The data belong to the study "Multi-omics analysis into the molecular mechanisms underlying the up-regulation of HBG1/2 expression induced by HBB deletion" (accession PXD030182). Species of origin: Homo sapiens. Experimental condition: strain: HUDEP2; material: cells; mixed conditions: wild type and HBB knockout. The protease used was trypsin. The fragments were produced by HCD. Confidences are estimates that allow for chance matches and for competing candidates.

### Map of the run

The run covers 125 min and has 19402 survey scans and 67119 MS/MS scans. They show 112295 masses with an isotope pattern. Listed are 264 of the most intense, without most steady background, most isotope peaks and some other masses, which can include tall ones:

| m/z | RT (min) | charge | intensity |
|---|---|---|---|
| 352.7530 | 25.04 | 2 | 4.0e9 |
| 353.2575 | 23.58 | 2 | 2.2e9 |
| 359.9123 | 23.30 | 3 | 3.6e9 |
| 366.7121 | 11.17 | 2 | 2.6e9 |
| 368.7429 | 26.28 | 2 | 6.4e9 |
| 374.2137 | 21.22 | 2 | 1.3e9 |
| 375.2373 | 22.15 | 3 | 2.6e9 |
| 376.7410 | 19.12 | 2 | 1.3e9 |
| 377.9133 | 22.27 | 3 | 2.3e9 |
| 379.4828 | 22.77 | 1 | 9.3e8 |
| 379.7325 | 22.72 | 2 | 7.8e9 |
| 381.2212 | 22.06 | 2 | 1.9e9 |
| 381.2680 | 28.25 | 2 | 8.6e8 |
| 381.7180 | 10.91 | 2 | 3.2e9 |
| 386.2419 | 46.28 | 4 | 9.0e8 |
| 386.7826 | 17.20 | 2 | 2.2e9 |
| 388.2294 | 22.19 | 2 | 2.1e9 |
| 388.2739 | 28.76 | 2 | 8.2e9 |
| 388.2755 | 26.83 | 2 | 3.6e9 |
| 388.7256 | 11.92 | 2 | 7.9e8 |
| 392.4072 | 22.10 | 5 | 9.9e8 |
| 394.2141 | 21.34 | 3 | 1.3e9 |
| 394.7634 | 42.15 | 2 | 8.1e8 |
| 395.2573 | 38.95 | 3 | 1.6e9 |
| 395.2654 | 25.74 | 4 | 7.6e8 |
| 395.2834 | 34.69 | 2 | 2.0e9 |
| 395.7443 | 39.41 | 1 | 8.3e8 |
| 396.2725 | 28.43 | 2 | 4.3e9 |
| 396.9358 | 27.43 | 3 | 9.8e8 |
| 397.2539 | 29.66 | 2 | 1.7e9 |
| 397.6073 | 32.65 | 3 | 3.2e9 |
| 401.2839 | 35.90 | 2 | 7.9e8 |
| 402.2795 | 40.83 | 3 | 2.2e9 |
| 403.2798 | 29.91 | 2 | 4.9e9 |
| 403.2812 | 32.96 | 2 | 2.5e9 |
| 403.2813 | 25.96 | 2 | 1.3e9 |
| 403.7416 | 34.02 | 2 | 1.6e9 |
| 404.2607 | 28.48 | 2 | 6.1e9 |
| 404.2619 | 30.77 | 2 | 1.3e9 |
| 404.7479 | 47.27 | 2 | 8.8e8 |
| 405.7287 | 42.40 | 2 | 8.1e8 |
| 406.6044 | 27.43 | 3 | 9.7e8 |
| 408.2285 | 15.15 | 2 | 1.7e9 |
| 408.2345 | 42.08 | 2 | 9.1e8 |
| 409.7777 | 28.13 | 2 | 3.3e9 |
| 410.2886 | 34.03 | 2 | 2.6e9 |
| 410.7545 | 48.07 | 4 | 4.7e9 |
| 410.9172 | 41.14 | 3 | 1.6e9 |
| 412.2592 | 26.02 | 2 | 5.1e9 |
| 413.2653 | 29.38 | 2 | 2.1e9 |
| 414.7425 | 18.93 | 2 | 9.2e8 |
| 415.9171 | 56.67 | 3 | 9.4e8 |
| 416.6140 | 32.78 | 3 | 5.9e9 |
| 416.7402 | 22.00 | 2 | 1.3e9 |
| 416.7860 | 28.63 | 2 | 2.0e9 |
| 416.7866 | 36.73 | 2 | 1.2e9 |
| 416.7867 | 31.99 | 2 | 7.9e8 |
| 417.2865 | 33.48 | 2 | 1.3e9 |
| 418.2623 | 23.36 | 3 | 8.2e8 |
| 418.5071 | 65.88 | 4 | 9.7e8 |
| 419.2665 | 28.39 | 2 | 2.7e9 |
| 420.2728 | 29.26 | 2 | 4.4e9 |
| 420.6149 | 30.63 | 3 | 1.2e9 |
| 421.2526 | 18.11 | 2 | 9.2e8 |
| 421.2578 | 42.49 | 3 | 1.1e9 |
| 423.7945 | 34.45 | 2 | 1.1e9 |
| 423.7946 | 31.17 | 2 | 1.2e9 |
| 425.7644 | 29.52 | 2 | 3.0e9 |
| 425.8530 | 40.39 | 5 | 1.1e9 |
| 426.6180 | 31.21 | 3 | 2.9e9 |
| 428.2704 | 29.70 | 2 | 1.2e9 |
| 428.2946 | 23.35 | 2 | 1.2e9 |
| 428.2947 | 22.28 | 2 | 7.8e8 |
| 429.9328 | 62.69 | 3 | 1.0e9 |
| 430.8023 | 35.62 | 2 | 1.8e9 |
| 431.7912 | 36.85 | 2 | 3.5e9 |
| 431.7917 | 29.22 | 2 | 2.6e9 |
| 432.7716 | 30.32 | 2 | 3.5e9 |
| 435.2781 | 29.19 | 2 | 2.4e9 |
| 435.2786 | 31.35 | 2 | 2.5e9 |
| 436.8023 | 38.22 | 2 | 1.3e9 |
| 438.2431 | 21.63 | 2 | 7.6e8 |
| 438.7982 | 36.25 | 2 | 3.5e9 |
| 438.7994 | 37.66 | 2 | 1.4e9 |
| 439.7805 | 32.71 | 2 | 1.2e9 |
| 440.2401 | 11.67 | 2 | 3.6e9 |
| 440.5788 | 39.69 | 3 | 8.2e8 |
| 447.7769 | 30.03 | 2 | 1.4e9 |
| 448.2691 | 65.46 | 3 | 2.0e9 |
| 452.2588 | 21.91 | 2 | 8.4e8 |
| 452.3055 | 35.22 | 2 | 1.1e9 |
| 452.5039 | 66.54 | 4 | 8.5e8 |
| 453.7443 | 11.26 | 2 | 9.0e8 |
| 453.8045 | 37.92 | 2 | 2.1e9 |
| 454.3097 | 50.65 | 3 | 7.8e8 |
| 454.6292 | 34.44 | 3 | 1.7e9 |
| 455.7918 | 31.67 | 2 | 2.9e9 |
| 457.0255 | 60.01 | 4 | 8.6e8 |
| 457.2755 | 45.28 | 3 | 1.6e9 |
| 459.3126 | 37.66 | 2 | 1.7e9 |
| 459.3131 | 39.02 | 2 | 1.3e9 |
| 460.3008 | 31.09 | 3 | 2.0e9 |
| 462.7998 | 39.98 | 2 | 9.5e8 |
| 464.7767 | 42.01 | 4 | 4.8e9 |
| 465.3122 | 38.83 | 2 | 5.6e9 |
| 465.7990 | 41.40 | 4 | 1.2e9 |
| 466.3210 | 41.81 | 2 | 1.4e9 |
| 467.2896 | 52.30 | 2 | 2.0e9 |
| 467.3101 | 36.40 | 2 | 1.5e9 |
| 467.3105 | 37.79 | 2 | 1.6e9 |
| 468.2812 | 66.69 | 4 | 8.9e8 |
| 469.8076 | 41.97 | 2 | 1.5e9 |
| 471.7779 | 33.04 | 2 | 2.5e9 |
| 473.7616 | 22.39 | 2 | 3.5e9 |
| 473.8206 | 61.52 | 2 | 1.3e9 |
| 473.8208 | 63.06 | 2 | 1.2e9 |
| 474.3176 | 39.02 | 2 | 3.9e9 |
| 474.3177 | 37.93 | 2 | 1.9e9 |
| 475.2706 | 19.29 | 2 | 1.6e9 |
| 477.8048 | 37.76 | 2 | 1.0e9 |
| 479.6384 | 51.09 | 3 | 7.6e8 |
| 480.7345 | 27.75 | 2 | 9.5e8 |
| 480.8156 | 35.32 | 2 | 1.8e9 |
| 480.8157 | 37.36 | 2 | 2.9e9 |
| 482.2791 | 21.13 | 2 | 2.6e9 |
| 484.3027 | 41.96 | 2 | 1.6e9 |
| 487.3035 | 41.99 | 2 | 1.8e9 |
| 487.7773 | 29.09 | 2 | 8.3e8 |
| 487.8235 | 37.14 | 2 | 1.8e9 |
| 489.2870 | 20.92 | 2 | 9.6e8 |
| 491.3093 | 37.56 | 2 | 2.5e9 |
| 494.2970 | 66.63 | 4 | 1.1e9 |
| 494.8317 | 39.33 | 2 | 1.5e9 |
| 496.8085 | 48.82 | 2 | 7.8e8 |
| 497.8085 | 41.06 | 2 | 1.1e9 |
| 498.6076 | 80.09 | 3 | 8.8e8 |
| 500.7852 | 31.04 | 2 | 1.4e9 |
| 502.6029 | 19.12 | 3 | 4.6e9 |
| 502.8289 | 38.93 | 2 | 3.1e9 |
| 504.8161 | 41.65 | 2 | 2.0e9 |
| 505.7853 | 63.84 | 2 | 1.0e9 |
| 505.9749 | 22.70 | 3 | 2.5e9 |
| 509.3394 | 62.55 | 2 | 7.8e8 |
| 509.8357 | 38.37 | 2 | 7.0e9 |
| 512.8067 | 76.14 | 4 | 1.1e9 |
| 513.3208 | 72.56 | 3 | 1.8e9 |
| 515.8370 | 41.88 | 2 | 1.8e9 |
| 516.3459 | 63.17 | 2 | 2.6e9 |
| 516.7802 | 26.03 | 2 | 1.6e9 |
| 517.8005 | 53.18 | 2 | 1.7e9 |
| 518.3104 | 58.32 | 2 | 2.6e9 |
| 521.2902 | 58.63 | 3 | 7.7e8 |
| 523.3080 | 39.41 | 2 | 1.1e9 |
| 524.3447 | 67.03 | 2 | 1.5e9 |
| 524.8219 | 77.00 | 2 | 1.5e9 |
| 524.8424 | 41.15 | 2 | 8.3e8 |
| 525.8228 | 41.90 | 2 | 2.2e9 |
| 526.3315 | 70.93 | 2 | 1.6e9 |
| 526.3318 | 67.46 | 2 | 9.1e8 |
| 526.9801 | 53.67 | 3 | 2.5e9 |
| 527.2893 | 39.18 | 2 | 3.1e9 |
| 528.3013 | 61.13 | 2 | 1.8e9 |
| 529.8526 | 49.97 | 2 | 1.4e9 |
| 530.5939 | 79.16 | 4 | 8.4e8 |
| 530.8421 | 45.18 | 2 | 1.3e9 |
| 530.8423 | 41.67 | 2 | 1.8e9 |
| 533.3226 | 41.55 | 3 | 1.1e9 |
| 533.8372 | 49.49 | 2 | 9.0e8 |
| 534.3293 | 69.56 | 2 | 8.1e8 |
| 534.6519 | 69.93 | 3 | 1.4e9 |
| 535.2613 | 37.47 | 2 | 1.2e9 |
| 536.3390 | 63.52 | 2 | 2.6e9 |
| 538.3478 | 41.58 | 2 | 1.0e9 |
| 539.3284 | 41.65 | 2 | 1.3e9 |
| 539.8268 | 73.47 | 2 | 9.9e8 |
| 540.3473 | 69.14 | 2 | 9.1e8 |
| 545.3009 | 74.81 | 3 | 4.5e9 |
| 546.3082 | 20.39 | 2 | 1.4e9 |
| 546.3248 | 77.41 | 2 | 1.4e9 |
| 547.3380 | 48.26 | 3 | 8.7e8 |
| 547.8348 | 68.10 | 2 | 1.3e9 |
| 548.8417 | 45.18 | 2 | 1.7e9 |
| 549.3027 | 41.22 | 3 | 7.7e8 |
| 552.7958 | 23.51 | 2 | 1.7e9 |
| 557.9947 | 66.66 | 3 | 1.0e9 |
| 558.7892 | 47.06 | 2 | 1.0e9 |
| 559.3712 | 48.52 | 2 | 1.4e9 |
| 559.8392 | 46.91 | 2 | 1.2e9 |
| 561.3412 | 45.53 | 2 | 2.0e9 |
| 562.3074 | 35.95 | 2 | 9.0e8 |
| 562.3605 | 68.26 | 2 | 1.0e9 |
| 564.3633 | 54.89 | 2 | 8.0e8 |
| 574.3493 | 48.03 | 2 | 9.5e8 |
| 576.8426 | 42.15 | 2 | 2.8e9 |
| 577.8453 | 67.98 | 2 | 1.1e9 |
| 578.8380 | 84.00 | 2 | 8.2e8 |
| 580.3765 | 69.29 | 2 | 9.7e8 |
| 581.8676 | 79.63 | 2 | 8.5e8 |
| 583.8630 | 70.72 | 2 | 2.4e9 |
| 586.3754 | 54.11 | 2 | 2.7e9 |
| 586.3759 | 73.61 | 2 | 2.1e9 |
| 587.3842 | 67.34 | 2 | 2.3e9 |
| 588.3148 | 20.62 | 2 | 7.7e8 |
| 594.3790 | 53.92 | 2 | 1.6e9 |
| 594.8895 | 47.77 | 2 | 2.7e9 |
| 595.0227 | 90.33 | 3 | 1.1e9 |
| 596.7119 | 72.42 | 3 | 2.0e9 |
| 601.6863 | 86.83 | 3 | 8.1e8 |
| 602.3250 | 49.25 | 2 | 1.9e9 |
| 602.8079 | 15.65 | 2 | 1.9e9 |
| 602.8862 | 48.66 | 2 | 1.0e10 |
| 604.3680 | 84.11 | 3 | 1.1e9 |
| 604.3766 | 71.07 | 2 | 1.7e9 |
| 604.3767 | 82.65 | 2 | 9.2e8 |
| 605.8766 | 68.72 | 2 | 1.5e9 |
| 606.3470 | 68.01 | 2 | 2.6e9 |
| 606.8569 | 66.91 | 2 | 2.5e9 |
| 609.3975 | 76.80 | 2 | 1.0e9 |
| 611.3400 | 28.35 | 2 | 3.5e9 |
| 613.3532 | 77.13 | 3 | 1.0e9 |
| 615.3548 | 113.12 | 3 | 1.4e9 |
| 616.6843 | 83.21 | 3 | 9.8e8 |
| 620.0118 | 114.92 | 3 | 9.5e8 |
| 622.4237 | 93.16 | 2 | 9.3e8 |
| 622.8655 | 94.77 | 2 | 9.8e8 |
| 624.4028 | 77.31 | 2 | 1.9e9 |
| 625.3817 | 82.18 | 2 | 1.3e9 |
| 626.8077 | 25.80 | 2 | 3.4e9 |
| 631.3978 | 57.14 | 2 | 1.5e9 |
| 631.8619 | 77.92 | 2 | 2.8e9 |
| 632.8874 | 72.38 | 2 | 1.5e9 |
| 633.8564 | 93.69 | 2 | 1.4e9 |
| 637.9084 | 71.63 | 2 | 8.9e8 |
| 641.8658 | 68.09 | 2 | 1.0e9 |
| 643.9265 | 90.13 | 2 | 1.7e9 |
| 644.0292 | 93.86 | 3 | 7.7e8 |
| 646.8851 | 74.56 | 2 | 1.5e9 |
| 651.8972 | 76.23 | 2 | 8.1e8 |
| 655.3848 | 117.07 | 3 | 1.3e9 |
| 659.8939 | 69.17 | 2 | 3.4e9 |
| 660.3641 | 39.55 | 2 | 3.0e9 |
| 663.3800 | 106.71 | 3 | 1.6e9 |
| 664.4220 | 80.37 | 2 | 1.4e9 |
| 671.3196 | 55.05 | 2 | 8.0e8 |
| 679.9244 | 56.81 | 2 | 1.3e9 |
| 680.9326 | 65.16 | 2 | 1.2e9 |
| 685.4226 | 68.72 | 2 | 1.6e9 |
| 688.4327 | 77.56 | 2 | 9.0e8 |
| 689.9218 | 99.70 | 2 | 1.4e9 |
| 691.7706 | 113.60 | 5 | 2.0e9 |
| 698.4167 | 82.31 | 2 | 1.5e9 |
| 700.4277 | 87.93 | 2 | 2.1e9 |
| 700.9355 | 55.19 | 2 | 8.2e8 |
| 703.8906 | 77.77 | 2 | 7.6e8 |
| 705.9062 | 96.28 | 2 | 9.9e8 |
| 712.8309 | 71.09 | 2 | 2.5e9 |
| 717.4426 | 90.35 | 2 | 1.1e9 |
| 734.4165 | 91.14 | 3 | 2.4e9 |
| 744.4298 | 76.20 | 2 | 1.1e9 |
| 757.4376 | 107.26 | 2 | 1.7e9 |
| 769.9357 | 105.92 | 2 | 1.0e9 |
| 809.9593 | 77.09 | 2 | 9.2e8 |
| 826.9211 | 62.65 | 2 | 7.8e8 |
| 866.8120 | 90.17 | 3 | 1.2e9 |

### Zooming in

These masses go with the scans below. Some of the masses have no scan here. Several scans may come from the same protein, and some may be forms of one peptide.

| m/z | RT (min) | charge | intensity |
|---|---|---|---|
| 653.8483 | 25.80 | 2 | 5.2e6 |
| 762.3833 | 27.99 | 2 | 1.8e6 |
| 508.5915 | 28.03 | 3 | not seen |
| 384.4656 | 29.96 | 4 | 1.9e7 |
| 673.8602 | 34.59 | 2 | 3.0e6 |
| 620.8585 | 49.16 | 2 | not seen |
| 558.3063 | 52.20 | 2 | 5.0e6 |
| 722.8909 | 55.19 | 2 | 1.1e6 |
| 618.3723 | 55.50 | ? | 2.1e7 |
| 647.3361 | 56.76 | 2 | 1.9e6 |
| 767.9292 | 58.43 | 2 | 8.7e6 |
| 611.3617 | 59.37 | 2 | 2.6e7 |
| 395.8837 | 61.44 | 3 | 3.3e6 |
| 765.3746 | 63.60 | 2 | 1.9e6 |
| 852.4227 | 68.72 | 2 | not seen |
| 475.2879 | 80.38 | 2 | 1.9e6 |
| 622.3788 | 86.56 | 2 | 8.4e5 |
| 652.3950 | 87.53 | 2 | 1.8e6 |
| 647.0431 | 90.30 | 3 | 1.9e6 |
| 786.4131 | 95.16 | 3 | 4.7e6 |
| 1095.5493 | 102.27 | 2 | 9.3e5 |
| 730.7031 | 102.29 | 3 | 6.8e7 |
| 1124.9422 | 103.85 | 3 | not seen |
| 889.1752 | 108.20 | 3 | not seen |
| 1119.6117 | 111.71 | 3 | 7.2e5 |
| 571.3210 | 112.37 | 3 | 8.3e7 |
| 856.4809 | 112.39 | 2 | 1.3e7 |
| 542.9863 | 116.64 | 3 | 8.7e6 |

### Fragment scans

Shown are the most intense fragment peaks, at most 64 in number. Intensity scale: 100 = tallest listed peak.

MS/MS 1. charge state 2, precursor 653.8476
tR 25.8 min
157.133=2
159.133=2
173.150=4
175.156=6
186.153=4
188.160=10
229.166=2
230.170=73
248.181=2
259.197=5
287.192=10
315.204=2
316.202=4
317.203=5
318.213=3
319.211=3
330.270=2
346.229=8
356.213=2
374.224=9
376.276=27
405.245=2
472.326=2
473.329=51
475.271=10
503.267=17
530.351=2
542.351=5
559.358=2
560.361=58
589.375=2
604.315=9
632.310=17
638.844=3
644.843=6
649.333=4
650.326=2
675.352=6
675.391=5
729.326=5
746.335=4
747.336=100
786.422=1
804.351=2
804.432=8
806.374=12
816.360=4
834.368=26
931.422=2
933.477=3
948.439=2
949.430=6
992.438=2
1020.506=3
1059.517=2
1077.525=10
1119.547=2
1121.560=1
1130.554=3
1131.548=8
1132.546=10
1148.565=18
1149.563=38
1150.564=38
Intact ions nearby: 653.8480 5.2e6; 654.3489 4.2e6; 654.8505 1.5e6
Fragment ions:
whole tag: 230.170
a(1): 259.197
b(1): 287.192
a(2): 346.229
b(2)-H2O: 356.213
b(2): 374.224
y(1): 376.276
y(2): 473.329
a(3): 475.271
b(3): 503.267
y(3)-H2O: 542.351
y(3): 560.361
a(4): 604.315
b(4): 632.310
precursor-H2O^2+: 644.843
y(4): 675.391
b(5)-H2O: 729.326
b(5): 747.336
y(5)-H2O: 786.422
y(5): 804.432
a(6): 806.374
b(6)-H2O: 816.360
b(6): 834.368
b(7): 931.422
y(6): 933.477
y(7): 1020.506
Call: (+229.16)-GSEEDSPK(+229.16)
Assignment confidence: 99%

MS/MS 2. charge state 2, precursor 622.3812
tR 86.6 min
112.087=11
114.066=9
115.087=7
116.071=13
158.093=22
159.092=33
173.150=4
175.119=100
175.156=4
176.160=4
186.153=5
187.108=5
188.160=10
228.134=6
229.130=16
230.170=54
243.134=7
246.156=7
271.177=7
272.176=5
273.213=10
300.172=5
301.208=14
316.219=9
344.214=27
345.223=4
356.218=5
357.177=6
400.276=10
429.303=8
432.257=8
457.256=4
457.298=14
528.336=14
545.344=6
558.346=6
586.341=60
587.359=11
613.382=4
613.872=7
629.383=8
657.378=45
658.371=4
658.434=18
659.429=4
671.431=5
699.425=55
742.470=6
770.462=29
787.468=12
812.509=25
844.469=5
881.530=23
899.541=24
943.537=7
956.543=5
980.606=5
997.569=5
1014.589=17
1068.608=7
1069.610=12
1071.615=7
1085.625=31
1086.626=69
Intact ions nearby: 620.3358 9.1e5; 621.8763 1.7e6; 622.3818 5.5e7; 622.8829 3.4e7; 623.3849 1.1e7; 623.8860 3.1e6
Fragment ions:
imm R-NH3: 112.087
y(1)-NH3: 158.093
y(1): 175.119
int SV: 187.108
y(2)-NH3: 229.130
whole tag: 230.170
int LE: 243.134
y(2): 246.156
a(1): 316.219
b(1): 344.214
y(3): 345.223
int LEL: 356.218
a(2): 429.303
y(4): 432.257
b(2): 457.298
y(5): 545.344
a(3): 558.346
b(3): 586.341
precursor-H2O^2+: 613.382
precursor-NH3^2+: 613.872
a(4): 671.431
b(4): 699.425
y(7): 787.468
b(5): 812.509
b(6)-H2O: 881.530
b(6): 899.541
b(7)-H2O: 980.606
Call: (+229.16)-NLELLSVAR
Assignment confidence: 99%
Looks chimeric with: (+229.16)-AVQELWLR (2+), giving b(2) 400.276, b(3) 528.336, b(4) 657.378, b(5) 770.462, y(6) 844.469, y(7) 943.537, b(6) 956.543

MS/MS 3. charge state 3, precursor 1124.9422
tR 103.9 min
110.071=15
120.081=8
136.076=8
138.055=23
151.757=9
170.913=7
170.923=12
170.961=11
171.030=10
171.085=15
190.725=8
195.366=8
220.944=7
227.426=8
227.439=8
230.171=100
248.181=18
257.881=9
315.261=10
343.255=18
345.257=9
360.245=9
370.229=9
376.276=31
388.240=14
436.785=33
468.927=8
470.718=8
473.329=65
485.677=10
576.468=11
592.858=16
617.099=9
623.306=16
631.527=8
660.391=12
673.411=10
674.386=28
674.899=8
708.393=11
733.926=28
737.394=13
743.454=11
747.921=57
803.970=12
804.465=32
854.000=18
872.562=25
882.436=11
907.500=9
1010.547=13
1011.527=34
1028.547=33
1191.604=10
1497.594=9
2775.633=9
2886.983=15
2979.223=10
Fragment ions:
imm F: 120.081
imm Y: 136.076
whole tag: 230.171
a(1): 315.261
b(1): 343.255
y(1): 376.276
b(4)^2+: 436.785
y(2): 473.329
b(7)^2+: 592.858
y(4): 673.411
b(8)^2+: 674.386
b(9)^2+: 747.921
b(10)^2+: 804.465
b(11)^2+: 854.000
b(4): 872.562
y(7)-NH3: 1011.527
y(7): 1028.547
y(8): 1191.604
Call: (+229.16)-LGK(+229.16)DPNTYFIVGTAM(+15.99)VYPEEAEPK(+229.16)
Assignment confidence: 99%

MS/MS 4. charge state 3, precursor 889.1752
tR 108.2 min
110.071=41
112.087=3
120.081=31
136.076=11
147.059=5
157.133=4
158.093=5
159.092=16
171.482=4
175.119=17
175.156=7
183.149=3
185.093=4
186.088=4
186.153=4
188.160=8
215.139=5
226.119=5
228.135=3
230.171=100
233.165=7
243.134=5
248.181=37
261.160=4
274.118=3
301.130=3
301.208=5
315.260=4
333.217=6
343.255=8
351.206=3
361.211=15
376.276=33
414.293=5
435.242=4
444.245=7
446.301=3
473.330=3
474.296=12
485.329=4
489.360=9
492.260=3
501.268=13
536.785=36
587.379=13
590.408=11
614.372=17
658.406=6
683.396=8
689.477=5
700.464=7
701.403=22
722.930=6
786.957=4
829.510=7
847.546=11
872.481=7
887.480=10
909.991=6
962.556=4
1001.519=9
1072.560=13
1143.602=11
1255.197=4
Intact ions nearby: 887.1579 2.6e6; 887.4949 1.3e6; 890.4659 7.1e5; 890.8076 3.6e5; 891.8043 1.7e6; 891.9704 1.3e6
Fragment ions:
whole tag: 230.171
a(1): 333.217
b(1): 361.211
y(1): 376.276
a(2): 446.301
b(2): 474.296
y(2): 489.360
b(3): 587.379
y(3): 590.408
b(7)^2+: 658.406
y(4): 689.477
b(4): 700.464
b(8)^2+: 722.930
b(9)^2+: 786.957
b(5): 829.510
y(6): 847.546
b(11)^2+: 909.991
Call: (+229.16)-MLLLEK(+229.16)EEQMDGTVTLK(+229.16)
Assignment confidence: 99%

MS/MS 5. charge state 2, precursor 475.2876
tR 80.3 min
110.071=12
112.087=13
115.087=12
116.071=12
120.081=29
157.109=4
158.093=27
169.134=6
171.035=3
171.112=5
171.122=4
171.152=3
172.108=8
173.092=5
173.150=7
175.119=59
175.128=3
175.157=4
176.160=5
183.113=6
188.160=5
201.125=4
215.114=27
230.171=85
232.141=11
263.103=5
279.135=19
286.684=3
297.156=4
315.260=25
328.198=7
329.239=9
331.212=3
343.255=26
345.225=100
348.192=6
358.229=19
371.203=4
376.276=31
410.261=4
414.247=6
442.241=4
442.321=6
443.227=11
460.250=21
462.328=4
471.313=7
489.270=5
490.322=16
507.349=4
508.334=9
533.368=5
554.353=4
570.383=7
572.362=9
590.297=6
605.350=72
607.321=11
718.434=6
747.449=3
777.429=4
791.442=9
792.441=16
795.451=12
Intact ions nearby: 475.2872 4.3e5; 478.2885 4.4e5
Fragment ions: none
Call: no confident match

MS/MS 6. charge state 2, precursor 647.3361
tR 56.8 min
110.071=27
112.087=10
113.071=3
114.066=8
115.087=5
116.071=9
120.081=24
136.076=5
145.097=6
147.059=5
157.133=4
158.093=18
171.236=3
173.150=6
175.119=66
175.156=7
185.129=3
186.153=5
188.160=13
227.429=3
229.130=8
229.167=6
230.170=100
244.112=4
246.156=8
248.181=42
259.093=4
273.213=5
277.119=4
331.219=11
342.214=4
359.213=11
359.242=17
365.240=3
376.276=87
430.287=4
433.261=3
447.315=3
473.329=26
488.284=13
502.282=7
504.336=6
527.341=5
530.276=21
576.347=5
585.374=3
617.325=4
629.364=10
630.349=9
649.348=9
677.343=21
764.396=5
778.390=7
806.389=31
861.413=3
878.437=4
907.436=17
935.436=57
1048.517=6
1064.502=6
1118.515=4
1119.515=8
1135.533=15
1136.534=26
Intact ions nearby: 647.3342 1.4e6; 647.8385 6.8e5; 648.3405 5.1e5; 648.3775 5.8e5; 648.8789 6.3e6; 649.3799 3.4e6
Fragment ions:
imm R-NH3: 112.087
imm F: 120.081
y(1)-NH3: 158.093
y(1): 175.119
y(2)-NH3: 229.130
whole tag: 230.170
y(2): 246.156
a(1): 331.219
y(3)-NH3: 342.214
b(1): 359.213
y(3): 359.242
y(4): 488.284
a(3): 502.282
b(3): 530.276
y(5): 617.325
a(4): 649.348
b(4): 677.343
y(6): 764.396
a(5): 778.390
b(5): 806.389
y(7)-NH3: 861.413
y(7): 878.437
a(6): 907.436
b(6): 935.436
b(7): 1048.517
Call: (+229.16)-EGNFEEIAR
Assignment confidence: 99%

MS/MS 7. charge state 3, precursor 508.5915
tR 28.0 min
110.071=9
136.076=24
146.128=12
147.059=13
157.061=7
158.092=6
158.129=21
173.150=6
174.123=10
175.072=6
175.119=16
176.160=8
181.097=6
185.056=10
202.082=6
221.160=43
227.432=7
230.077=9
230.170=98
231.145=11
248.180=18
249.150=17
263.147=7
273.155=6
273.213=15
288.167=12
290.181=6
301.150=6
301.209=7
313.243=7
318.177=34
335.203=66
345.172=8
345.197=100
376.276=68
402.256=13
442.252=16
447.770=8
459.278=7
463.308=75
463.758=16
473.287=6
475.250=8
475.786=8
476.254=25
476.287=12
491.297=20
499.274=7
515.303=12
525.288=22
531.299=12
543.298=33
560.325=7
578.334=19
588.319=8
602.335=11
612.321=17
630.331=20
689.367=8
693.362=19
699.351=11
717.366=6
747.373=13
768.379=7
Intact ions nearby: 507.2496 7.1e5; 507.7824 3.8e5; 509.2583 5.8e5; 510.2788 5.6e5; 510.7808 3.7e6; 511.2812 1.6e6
Fragment ions:
whole tag: 230.170
b(1): 345.197
y(1): 376.276
b(2): 442.252
y(2): 463.308
a(3): 515.303
b(3)-H2O: 525.288
b(3): 543.298
y(3)-H2O: 560.325
y(3): 578.334
a(4): 602.335
b(4)-H2O: 612.321
b(4): 630.331
a(5): 689.367
y(4): 693.362
b(5)-H2O: 699.351
b(5): 717.366
Call: (+229.16)-DPTSSNDDSK(+229.16)
Assignment confidence: 99%

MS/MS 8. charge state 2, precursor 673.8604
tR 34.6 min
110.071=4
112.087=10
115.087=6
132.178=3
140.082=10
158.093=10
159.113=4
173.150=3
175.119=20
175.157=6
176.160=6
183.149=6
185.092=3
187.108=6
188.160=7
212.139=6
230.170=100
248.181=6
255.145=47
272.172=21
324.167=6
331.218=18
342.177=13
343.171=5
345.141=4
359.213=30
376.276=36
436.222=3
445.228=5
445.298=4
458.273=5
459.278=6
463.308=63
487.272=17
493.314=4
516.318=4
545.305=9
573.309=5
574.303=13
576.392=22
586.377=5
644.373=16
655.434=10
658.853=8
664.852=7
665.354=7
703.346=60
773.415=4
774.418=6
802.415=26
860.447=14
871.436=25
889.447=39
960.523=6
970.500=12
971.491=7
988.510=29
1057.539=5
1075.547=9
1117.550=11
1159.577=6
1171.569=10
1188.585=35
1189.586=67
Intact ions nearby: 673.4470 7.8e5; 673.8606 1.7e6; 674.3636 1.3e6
Fragment ions:
imm R-NH3: 112.087
y(1)-NH3: 158.093
int VS-CO: 159.113
y(1): 175.119
int SP: 185.092
int VS: 187.108
whole tag: 230.170
y(2)-NH3: 255.145
y(2): 272.172
a(1): 331.218
y(3)-NH3: 342.177
int QSE: 345.141
b(1): 359.213
y(4): 458.273
a(2): 459.278
b(2): 487.272
y(5): 545.305
b(3): 574.303
y(6): 644.373
precursor-H2O^2+: 664.852
precursor-H2O^2+ 13C: 665.354
b(4): 703.346
y(7): 773.415
a(5): 774.418
b(5): 802.415
y(8): 860.447
b(6)-H2O: 871.436
b(6): 889.447
a(7): 960.523
b(7)-H2O: 970.500
b(7)-NH3: 971.491
b(7): 988.510
b(8)-H2O: 1057.539
b(8): 1075.547
Call: (+229.16)-EQSEVSVSPR
Assignment confidence: 99%

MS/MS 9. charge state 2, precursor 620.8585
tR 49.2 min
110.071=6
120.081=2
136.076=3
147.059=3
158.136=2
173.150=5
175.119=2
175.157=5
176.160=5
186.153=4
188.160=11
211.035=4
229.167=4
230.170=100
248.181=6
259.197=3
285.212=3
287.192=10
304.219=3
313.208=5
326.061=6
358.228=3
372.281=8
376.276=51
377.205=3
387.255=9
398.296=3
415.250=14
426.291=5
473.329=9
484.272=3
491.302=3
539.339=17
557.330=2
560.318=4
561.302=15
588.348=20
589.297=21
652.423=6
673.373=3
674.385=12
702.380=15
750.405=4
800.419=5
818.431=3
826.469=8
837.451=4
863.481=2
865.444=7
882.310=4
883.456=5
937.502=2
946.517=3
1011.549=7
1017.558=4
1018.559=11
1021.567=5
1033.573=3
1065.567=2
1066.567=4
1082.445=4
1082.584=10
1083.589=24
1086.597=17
Fragment ions:
imm Y: 136.076
whole tag: 230.170
a(1): 259.197
b(1): 287.192
y(1): 376.276
a(3): 387.255
b(3): 415.250
y(2): 539.339
a(4): 561.302
b(4): 589.297
y(3): 652.423
a(5): 674.385
b(5): 702.380
y(4): 826.469
a(6): 837.451
b(6): 865.444
y(6)-NH3: 937.502
Call: [+229.1629]-GGAC[+71.0371]IYK[+229.1629]
Assignment confidence: 75%

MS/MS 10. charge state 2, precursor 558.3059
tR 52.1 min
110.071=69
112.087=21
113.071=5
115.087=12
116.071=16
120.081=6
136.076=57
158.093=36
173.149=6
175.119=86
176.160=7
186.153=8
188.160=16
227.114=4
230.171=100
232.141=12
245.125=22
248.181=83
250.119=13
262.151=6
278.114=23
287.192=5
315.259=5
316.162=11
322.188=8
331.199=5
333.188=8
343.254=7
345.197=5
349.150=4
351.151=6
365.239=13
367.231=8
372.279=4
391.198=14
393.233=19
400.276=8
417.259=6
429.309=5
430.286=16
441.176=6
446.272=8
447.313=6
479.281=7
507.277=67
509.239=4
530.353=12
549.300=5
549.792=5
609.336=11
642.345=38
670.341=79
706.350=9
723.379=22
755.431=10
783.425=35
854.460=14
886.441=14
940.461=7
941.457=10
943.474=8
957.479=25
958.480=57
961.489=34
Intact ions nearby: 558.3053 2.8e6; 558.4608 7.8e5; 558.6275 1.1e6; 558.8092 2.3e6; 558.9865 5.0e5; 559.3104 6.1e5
Fragment ions:
imm R-NH3: 112.087
imm Y: 136.076
y(1)-NH3: 158.093
y(1): 175.119
whole tag: 230.171
y(2)-NH3: 245.125
int NY-CO: 250.119
y(2): 262.151
int NY: 278.114
y(3)-NH3: 316.162
y(3): 333.188
a(1): 365.239
int NYL: 391.198
b(1): 393.233
y(4): 446.272
a(2): 479.281
b(2): 507.277
precursor-H2O^2+: 549.300
precursor-NH3^2+: 549.792
y(5): 609.336
a(3): 642.345
b(3): 670.341
y(6)-NH3: 706.350
y(6): 723.379
a(4): 755.431
b(4): 783.425
b(5): 854.460
Call: (+229.16)-YNYLASR
Assignment confidence: 99%

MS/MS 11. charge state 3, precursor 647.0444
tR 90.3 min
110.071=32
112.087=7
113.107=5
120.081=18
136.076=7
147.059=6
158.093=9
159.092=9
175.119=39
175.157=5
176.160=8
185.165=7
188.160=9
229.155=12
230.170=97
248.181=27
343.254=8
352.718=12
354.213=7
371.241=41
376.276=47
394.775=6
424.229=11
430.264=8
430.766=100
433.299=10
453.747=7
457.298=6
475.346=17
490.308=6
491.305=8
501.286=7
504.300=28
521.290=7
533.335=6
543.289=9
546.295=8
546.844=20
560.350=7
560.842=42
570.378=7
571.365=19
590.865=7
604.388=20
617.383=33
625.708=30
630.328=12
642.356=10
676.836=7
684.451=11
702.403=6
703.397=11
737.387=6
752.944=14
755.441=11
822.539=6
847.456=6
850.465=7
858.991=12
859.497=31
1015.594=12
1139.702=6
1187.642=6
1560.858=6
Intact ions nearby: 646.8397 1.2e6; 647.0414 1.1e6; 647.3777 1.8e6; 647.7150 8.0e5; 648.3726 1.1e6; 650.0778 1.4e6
Fragment ions:
imm R-NH3: 112.087
imm F: 120.081
y(1)-NH3: 158.093
y(1): 175.119
whole tag: 230.170
y(3)-CH4SO: 371.241
b(4)^2+: 430.766
b(5)^2+: 504.300
y(5)-CH4SO: 543.289
b(6)^2+: 560.842
b(7)^2+: 617.383
precursor-CH4SO^3+: 625.708
y(6)-CH4SO: 642.356
b(10)^2+: 752.944
y(7)-CH4SO: 755.441
y(9)-CH4SO: 1015.594
y(11)-CH4SO: 1187.642
Call: (+229.16)-TK(+229.16)GDFILVGDLM(+15.99)R
Assignment confidence: 95%

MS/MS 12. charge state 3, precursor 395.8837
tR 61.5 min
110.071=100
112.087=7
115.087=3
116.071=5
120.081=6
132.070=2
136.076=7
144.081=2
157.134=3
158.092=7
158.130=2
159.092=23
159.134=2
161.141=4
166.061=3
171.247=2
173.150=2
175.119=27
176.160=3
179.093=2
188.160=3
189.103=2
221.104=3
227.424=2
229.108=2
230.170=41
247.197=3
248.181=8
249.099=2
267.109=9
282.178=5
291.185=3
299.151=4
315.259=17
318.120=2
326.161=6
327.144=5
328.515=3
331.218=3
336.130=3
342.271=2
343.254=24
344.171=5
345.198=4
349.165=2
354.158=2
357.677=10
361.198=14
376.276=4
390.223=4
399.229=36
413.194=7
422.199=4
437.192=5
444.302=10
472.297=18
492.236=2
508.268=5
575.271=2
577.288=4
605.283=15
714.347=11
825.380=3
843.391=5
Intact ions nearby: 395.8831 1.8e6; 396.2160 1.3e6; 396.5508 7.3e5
Fragment ions:
imm H: 110.071
imm R-NH3: 112.087
imm F: 120.081
y(1)-NH3: 158.092
imm W: 159.092
y(1): 175.119
whole tag: 230.170
int EH-H2O: 249.099
int EH: 267.109
a(1): 315.259
int EHS(-18.01)-H2O: 318.120
int EHS(-18.01): 336.130
b(1): 343.254
y(2)-NH3: 344.171
y(5)-NH3^2+: 349.165
int HS(-18.01)F: 354.158
y(5)^2+: 357.677
y(2): 361.198
y(6)-H2O^2+: 413.194
y(6)^2+: 422.199
a(2): 444.302
b(2): 472.297
y(3): 508.268
y(4): 577.288
y(5): 714.347
y(6)-H2O: 825.380
y(6): 843.391
Call: (+229.16)-IEHS(-18.01)FWR
Assignment confidence: 90%

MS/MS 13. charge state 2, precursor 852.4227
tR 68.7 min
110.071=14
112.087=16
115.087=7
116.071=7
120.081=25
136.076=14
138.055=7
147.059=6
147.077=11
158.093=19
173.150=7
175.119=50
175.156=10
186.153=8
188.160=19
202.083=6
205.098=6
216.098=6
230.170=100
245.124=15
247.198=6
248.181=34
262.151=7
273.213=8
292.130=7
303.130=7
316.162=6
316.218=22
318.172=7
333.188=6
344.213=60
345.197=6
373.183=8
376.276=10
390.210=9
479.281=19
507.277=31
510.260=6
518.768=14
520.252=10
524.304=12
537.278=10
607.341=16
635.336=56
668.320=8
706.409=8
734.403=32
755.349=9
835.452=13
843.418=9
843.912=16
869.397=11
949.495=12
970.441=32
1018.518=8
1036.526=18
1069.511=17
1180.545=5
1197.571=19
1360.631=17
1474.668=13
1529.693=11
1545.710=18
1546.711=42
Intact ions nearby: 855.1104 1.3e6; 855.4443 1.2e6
Fragment ions:
imm R-NH3: 112.087
imm F: 120.081
imm Y: 136.076
y(1)-NH3: 158.093
y(1): 175.119
int NS: 202.083
int FG: 205.098
int TN: 216.098
whole tag: 230.170
y(2)-NH3: 245.124
y(2): 262.151
int YQ: 292.130
int TNS: 303.130
y(3)-NH3: 316.162
a(1): 316.218
y(3): 333.188
b(1): 344.213
y(4)-NH3: 373.183
y(4): 390.210
a(2): 479.281
b(2): 507.277
y(5)-NH3: 520.252
y(5): 537.278
a(3): 607.341
b(3): 635.336
y(6): 668.320
a(4): 706.409
b(4): 734.403
y(7): 755.349
b(5): 835.452
precursor-H2O^2+: 843.418
precursor-NH3^2+: 843.912
y(8): 869.397
b(6): 949.495
y(9): 970.441
b(7)-H2O: 1018.518
b(7): 1036.526
y(10): 1069.511
y(11)-NH3: 1180.545
y(11): 1197.571
y(12): 1360.631
Call: (+229.16)-NYQVTNSMFGASR
Assignment confidence: 99%

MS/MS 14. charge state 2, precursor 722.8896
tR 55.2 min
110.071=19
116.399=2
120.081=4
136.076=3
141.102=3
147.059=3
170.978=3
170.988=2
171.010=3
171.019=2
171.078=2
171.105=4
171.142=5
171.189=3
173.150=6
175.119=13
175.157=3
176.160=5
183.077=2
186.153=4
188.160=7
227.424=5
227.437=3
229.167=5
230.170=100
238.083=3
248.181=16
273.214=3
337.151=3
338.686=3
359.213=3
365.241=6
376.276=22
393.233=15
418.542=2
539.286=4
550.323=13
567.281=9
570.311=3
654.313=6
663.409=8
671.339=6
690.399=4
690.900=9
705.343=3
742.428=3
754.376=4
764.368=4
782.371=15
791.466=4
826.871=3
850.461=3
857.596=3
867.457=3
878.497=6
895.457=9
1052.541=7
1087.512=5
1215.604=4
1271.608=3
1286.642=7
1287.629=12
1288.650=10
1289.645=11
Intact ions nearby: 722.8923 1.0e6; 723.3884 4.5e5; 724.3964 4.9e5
Fragment ions:
imm Y: 136.076
whole tag: 230.170
a(1): 365.241
y(1): 376.276
b(1): 393.233
a(2): 539.286
y(2): 550.323
b(2): 567.281
b(3): 654.313
y(3): 663.409
a(4): 754.376
b(4)-H2O: 764.368
b(4): 782.371
y(4): 791.466
a(5): 867.457
y(5): 878.497
b(5): 895.457
y(6): 1052.541
Call: [+229.1629]-YC[+71.0371]SQLC[+71.0371]K[+229.1629]
Assignment confidence: 90%

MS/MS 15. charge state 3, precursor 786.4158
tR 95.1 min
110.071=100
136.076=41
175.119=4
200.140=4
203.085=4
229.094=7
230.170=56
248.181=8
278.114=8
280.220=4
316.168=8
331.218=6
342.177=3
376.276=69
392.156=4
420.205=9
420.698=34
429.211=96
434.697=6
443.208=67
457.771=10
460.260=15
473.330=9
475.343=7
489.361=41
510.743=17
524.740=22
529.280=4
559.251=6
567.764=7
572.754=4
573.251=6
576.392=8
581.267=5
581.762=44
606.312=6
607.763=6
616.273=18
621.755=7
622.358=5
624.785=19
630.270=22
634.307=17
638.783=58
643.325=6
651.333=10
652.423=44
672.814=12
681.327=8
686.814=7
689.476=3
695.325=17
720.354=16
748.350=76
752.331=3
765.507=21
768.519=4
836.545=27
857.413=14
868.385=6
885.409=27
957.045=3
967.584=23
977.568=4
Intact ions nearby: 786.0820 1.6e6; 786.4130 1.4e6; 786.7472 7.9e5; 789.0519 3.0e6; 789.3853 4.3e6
Fragment ions:
imm H: 110.071
imm Y: 136.076
int MA: 203.085
int NN: 229.094
whole tag: 230.170
int YN: 278.114
int IMA: 316.168
b(1): 331.218
int NNI: 342.177
y(1): 376.276
int YNN: 392.156
b(5)-NH3^2+: 434.697
b(5)^2+: 443.208
b(2): 460.260
y(2): 489.361
b(6)^2+: 524.740
b(7)-H2O^2+: 572.754
b(7)-NH3^2+: 573.251
b(7)^2+: 581.762
a(3): 606.312
b(8)-NH3^2+: 630.270
b(3): 634.307
b(8)^2+: 638.783
y(3): 652.423
b(9)-NH3^2+: 686.814
b(9)^2+: 695.325
a(4): 720.354
b(4): 748.350
b(10)-NH3^2+: 752.331
y(4): 765.507
y(5): 836.545
a(5): 857.413
b(5)-NH3: 868.385
b(5): 885.409
y(6): 967.584
Call: [+229.1629]-TEC[+71.0371]NHYNNIMALYLK[+229.1629] isolated at M+1
Assignment confidence: 90%

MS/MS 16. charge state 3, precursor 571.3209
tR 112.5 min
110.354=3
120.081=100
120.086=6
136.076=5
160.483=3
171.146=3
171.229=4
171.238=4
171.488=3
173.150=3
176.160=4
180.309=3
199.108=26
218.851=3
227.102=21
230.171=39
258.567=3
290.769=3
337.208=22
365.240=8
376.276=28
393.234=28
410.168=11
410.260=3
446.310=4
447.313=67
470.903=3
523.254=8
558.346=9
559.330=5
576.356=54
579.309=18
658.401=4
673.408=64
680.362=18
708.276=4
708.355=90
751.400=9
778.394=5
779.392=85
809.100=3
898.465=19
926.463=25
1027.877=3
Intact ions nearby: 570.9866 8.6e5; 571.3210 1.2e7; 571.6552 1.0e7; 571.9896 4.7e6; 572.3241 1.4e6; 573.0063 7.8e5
Fragment ions:
imm F: 120.081
imm Y: 136.076
int PE-CO: 199.108
int PE: 227.102
whole tag: 230.171
y(4)^2+: 337.208
a(1): 365.240
y(1): 376.276
b(1): 393.234
y(2): 447.313
y(3)-H2O: 558.346
y(3)-NH3: 559.330
y(3): 576.356
b(2): 579.309
y(4): 673.408
a(3): 680.362
b(3): 708.355
a(4): 751.400
b(4): 779.392
a(5): 898.465
b(5): 926.463
Call: (+229.16)-YWEAFLPEAK(+229.16)
Assignment confidence: 99%

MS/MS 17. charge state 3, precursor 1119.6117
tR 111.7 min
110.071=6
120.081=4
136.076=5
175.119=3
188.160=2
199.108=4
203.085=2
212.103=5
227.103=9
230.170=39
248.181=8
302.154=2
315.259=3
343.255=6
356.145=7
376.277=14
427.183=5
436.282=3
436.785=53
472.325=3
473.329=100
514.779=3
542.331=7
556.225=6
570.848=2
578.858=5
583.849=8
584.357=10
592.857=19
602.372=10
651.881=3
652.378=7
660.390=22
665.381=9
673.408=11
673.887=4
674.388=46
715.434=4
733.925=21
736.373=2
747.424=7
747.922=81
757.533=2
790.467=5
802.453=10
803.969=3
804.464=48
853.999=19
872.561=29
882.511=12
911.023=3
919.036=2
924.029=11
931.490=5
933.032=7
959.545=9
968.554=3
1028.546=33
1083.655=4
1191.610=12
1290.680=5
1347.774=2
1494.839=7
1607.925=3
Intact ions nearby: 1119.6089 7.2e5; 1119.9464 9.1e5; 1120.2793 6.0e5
Compared with scan 3, this peptide measures about 15.99 Da lighter. Recurring here: that scan's b(9)^2+, b(10)^2+, b(11)^2+, y(1), y(2), y(4), y(7) and y(8).
Fragment ions:
imm F: 120.081
imm Y: 136.076
int PE-CO: 199.108
int AM: 203.085
int PN: 212.103
int PE: 227.103
whole tag: 230.170
int AMV: 302.154
a(1): 315.259
b(1): 343.255
int PEE: 356.145
y(1): 376.277
int PEEA: 427.183
b(4)^2+: 436.785
y(2): 473.329
y(7)^2+: 514.779
b(6)^2+: 542.331
int PEEAE: 556.225
b(7)-H2O^2+: 583.849
y(3)-H2O: 584.357
b(7)^2+: 592.857
y(3): 602.372
b(8)-H2O^2+: 665.381
y(4): 673.408
b(8)^2+: 674.388
b(9)^2+: 747.922
b(3): 757.533
y(5): 802.453
b(10)^2+: 804.464
b(11)^2+: 853.999
b(4): 872.561
b(12)^2+: 882.511
b(13)-H2O^2+: 924.029
y(6): 931.490
b(13)^2+: 933.032
b(14)-H2O^2+: 959.545
b(14)^2+: 968.554
y(7): 1028.546
b(6): 1083.655
y(8): 1191.610
y(9): 1290.680
b(8): 1347.774
b(9): 1494.839
b(10): 1607.925
Call: (+229.16)-LGK(+229.16)DPNTYFIVGTAMVYPEEAEPK(+229.16)
Assignment confidence: 99%

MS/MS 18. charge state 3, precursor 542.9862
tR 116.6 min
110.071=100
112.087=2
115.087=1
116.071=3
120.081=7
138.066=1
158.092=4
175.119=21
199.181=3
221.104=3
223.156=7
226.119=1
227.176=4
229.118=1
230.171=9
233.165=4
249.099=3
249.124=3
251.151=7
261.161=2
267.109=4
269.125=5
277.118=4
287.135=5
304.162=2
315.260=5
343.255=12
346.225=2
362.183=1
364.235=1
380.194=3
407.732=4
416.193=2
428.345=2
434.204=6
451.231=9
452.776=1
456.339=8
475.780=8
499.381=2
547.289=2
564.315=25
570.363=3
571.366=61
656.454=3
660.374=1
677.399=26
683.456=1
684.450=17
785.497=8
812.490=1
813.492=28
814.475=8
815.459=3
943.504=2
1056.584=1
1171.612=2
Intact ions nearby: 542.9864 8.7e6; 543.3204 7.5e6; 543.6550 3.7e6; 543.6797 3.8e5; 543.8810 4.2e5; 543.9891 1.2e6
Fragment ions:
imm H: 110.071
imm R-NH3: 112.087
imm F: 120.081
y(1)-NH3: 158.092
y(1): 175.119
int LL-CO: 199.181
int HL-CO: 223.156
y(3)^2+: 226.119
int LL: 227.176
int ID: 229.118
whole tag: 230.171
int LF-CO: 233.165
int EH-H2O: 249.099
int FE-CO: 249.124
int HL: 251.151
int LF: 261.161
int EH: 267.109
int FE: 277.118
y(2)-NH3: 287.135
y(2): 304.162
a(1): 315.260
b(1): 343.255
int LEH-H2O: 362.183
int HLL: 364.235
int LEH: 380.194
y(6)^2+: 407.732
a(2): 428.345
y(3)-NH3: 434.204
y(3): 451.231
b(2): 456.339
b(6)^2+: 475.780
y(4)-NH3: 547.289
y(4): 564.315
b(3): 571.366
a(4): 656.454
y(5)-NH3: 660.374
y(5): 677.399
b(4): 684.450
a(5): 785.497
b(5): 813.492
y(7): 943.504
y(8): 1056.584
y(9): 1171.612
Call: (+229.16)-LIDLEHLLFER
Assignment confidence: 99%

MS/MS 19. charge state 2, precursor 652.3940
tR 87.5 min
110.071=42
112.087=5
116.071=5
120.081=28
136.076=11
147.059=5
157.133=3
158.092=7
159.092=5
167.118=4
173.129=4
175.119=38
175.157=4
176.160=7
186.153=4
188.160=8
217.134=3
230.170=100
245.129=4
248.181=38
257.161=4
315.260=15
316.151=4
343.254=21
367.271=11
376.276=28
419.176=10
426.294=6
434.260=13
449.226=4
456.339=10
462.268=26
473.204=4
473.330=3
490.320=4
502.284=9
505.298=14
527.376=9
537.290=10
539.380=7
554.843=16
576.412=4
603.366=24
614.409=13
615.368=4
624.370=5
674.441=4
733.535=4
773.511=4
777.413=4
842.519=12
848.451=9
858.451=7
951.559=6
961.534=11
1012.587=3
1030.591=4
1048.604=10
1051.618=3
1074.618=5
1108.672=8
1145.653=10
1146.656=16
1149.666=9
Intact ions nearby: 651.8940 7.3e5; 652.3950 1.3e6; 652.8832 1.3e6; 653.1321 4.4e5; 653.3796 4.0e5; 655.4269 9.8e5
Fragment ions:
imm R-NH3: 112.087
y(1)-NH3: 158.092
y(1): 175.119
whole tag: 230.170
y(2)-NH3: 257.161
a(1): 315.260
int SIN(+0.98): 316.151
b(1): 343.254
b(2): 456.339
y(4): 462.268
b(3): 527.376
b(4): 614.409
y(7): 777.413
b(6): 842.519
y(8): 848.451
y(9): 961.534
b(8)-H2O: 1012.587
b(8): 1030.591
Call: (+229.16)-LLASIN(+0.98)STVR
Assignment confidence: 99%

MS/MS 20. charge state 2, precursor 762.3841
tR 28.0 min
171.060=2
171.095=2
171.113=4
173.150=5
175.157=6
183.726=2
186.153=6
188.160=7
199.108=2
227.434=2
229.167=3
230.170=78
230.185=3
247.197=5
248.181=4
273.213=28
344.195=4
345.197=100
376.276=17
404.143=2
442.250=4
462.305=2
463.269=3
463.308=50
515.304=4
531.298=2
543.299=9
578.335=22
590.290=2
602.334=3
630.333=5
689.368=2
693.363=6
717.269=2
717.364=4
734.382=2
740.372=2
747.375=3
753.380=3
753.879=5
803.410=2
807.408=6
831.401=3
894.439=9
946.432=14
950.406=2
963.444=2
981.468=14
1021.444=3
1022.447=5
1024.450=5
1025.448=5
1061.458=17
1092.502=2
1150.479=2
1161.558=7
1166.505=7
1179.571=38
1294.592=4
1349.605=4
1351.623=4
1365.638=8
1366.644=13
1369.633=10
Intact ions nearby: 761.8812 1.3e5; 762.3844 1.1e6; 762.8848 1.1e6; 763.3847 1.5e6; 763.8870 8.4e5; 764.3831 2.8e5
Same neutral mass as scan 7, at another charge and at about the same time. The peaks in common include scan 7's b(2), b(3), b(4), b(5), y(1), y(2), y(3) and y(4).
Fragment ions:
int PT-CO: 171.113
int PT: 199.108
whole tag: 230.170
b(1): 345.197
y(1): 376.276
int SSND: 404.143
b(2): 442.250
y(2): 463.308
a(3): 515.304
b(3): 543.299
y(3): 578.335
y(9)^2+: 590.290
a(4): 602.334
b(4): 630.333
a(5): 689.368
y(4): 693.363
b(5): 717.364
precursor-H2O^2+: 753.380
a(6): 803.410
y(5): 807.408
b(6): 831.401
y(6): 894.439
b(7): 946.432
y(7): 981.468
b(8): 1061.458
y(9)-H2O: 1161.558
y(9): 1179.571
Call: (+229.16)-DPTSSNDDSK(+229.16)
Assignment confidence: 99%

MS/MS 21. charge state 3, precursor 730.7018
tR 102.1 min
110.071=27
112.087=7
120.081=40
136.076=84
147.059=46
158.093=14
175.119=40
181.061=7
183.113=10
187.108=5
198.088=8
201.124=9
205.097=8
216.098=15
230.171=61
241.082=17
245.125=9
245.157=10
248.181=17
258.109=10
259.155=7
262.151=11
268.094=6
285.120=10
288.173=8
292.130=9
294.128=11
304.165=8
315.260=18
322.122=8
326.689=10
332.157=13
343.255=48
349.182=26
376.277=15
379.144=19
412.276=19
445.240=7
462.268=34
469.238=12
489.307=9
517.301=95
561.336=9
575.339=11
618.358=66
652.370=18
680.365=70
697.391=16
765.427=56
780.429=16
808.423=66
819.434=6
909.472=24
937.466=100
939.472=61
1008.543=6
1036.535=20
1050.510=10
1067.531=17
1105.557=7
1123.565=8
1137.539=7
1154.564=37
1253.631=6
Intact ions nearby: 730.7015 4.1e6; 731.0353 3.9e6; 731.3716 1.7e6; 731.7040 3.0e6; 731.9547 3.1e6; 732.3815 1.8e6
Fragment ions:
imm R-NH3: 112.087
imm F: 120.081
imm Y: 136.076
y(1)-NH3: 158.093
y(1): 175.119
int LS-H2O: 183.113
int VS: 187.108
int SQ-H2O: 198.088
int LS: 201.124
int FG: 205.097
int SQ: 216.098
whole tag: 230.171
y(2)-NH3: 245.125
int QE: 258.109
y(2): 262.151
int YQ: 292.130
int C[+71.0371]F-CO: 294.128
int FGV: 304.165
a(1): 315.260
int C[+71.0371]F: 322.122
y(3)-NH3: 332.157
b(1): 343.255
y(3): 349.182
int C[+71.0371]FG: 379.144
y(4)-NH3: 445.240
y(4): 462.268
a(2): 489.307
b(2): 517.301
y(5): 561.336
y(6): 618.358
a(3): 652.370
b(3): 680.365
y(7): 765.427
a(4): 780.429
b(4): 808.423
a(5): 909.472
b(5): 937.466
y(8): 939.472
a(6): 1008.543
b(6): 1036.535
y(9)-NH3: 1050.510
y(9): 1067.531
b(7)-H2O: 1105.557
b(7): 1123.565
y(10)-NH3: 1137.539
y(10): 1154.564
y(11): 1253.631
Call: [+229.1629]-IC[+71.0371]YQEVSQC[+71.0371]FGVLSSR
Assignment confidence: 90%

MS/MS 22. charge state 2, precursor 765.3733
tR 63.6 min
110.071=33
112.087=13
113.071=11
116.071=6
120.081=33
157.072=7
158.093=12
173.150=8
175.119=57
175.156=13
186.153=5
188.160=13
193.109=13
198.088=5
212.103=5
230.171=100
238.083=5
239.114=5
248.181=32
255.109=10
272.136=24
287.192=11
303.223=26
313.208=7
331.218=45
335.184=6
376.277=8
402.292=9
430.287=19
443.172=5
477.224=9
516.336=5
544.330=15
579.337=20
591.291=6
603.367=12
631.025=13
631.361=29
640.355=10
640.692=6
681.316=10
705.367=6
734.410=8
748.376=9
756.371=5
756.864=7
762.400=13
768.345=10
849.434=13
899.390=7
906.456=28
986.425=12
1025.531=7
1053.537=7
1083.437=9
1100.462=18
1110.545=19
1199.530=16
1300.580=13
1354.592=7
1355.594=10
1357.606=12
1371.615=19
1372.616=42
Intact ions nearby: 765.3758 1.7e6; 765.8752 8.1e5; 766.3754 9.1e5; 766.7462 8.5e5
Fragment ions:
imm R-NH3: 112.087
imm F: 120.081
y(1)-NH3: 158.093
y(1): 175.119
whole tag: 230.171
y(2)-NH3: 272.136
a(1): 303.223
b(1): 331.218
a(2): 402.292
b(2): 430.287
y(4): 477.224
a(3): 516.336
b(3): 544.330
a(4): 603.367
b(4): 631.361
y(6): 681.316
a(5): 734.410
precursor-H2O^2+: 756.371
precursor-NH3^2+: 756.864
b(5): 762.400
y(7): 768.345
b(6): 849.434
y(8): 899.390
b(7): 906.456
y(9): 986.425
y(10)-NH3: 1083.437
y(10): 1100.462
b(9): 1110.545
y(11): 1199.530
Call: (+229.16)-TVNSMSGFGMNR
Assignment confidence: 99%

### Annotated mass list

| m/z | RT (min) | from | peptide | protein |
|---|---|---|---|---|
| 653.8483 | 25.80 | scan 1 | (+229.16)-GSEEDSPK(+229.16) | HTATSF1 |
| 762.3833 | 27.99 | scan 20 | (+229.16)-DPTSSNDDSK(+229.16) | CNOT2 |
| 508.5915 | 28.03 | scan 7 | (+229.16)-DPTSSNDDSK(+229.16) | CNOT2 |
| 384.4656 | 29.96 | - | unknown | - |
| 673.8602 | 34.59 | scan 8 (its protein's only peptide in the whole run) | (+229.16)-EQSEVSVSPR | RSRC2 (rests on one peptide) |
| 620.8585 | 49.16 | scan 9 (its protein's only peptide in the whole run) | [+229.1629]-GGAC[+71.0371]IYK[+229.1629] (uncertain) | ITM2A, if the peptide is right (rests on one peptide) |
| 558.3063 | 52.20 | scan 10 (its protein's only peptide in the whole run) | (+229.16)-YNYLASR | SON (rests on one peptide) |
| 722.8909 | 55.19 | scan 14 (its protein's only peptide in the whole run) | [+229.1629]-YC[+71.0371]SQLC[+71.0371]K[+229.1629] | ZMYM2 (rests on one peptide) |
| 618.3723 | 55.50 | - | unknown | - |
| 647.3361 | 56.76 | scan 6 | (+229.16)-EGNFEEIAR | DDB1 |
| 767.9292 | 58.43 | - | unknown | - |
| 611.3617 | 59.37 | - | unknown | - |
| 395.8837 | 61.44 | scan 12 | (+229.16)-IEHS(-18.01)FWR | DDB1 |
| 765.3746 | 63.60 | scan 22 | (+229.16)-TVNSMSGFGMNR | CNOT2 |
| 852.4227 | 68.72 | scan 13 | (+229.16)-NYQVTNSMFGASR | CNOT2 |
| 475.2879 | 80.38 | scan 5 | unknown | - |
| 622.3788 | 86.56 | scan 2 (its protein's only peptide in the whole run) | (+229.16)-NLELLSVAR | MRPL18 (rests on one peptide) |
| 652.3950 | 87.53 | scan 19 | (+229.16)-LLASIN(+0.98)STVR | DDB1 |
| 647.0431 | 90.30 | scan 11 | (+229.16)-TK(+229.16)GDFILVGDLM(+15.99)R | DDB1 |
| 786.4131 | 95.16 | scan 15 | [+229.1629]-TEC[+71.0371]NHYNNIMALYLK[+229.1629] isolated at M+1 | DDB1 |
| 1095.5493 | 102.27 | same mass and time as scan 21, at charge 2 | [+229.1629]-IC[+71.0371]YQEVSQC[+71.0371]FGVLSSR | DDB1 |
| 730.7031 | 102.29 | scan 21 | [+229.1629]-IC[+71.0371]YQEVSQC[+71.0371]FGVLSSR | DDB1 |
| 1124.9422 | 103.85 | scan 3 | (+229.16)-LGK(+229.16)DPNTYFIVGTAM(+15.99)VYPEEAEPK(+229.16) | DDB1 |
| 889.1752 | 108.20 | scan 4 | (+229.16)-MLLLEK(+229.16)EEQMDGTVTLK(+229.16) | DDB1 |
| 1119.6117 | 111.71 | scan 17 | (+229.16)-LGK(+229.16)DPNTYFIVGTAMVYPEEAEPK(+229.16) | DDB1 |
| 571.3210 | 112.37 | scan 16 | (+229.16)-YWEAFLPEAK(+229.16) | SNX2 (or a close relative) |
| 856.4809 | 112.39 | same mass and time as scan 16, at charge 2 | (+229.16)-YWEAFLPEAK(+229.16) | SNX2 (or a close relative) |
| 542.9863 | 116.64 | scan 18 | (+229.16)-LIDLEHLLFER | RNF168 |

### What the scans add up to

- Scans 3, 4, 6, 11, 12, 15, 17, 19 and 21: 8 peptides of DNA damage-binding protein 1 (DDB1, Q16531). These scans cover residues 282-298, 724-739, 821-844, 880-889, 901-928, 939-947 and 1068-1074 of its 1140 residues.
- Scans 7, 13, 20 and 22: 3 peptides of CCR4-NOT transcription complex subunit 2 (CNOT2, Q9NZN8). These scans cover residues 14-26, 187-198 and 290-299 of its 540 residues.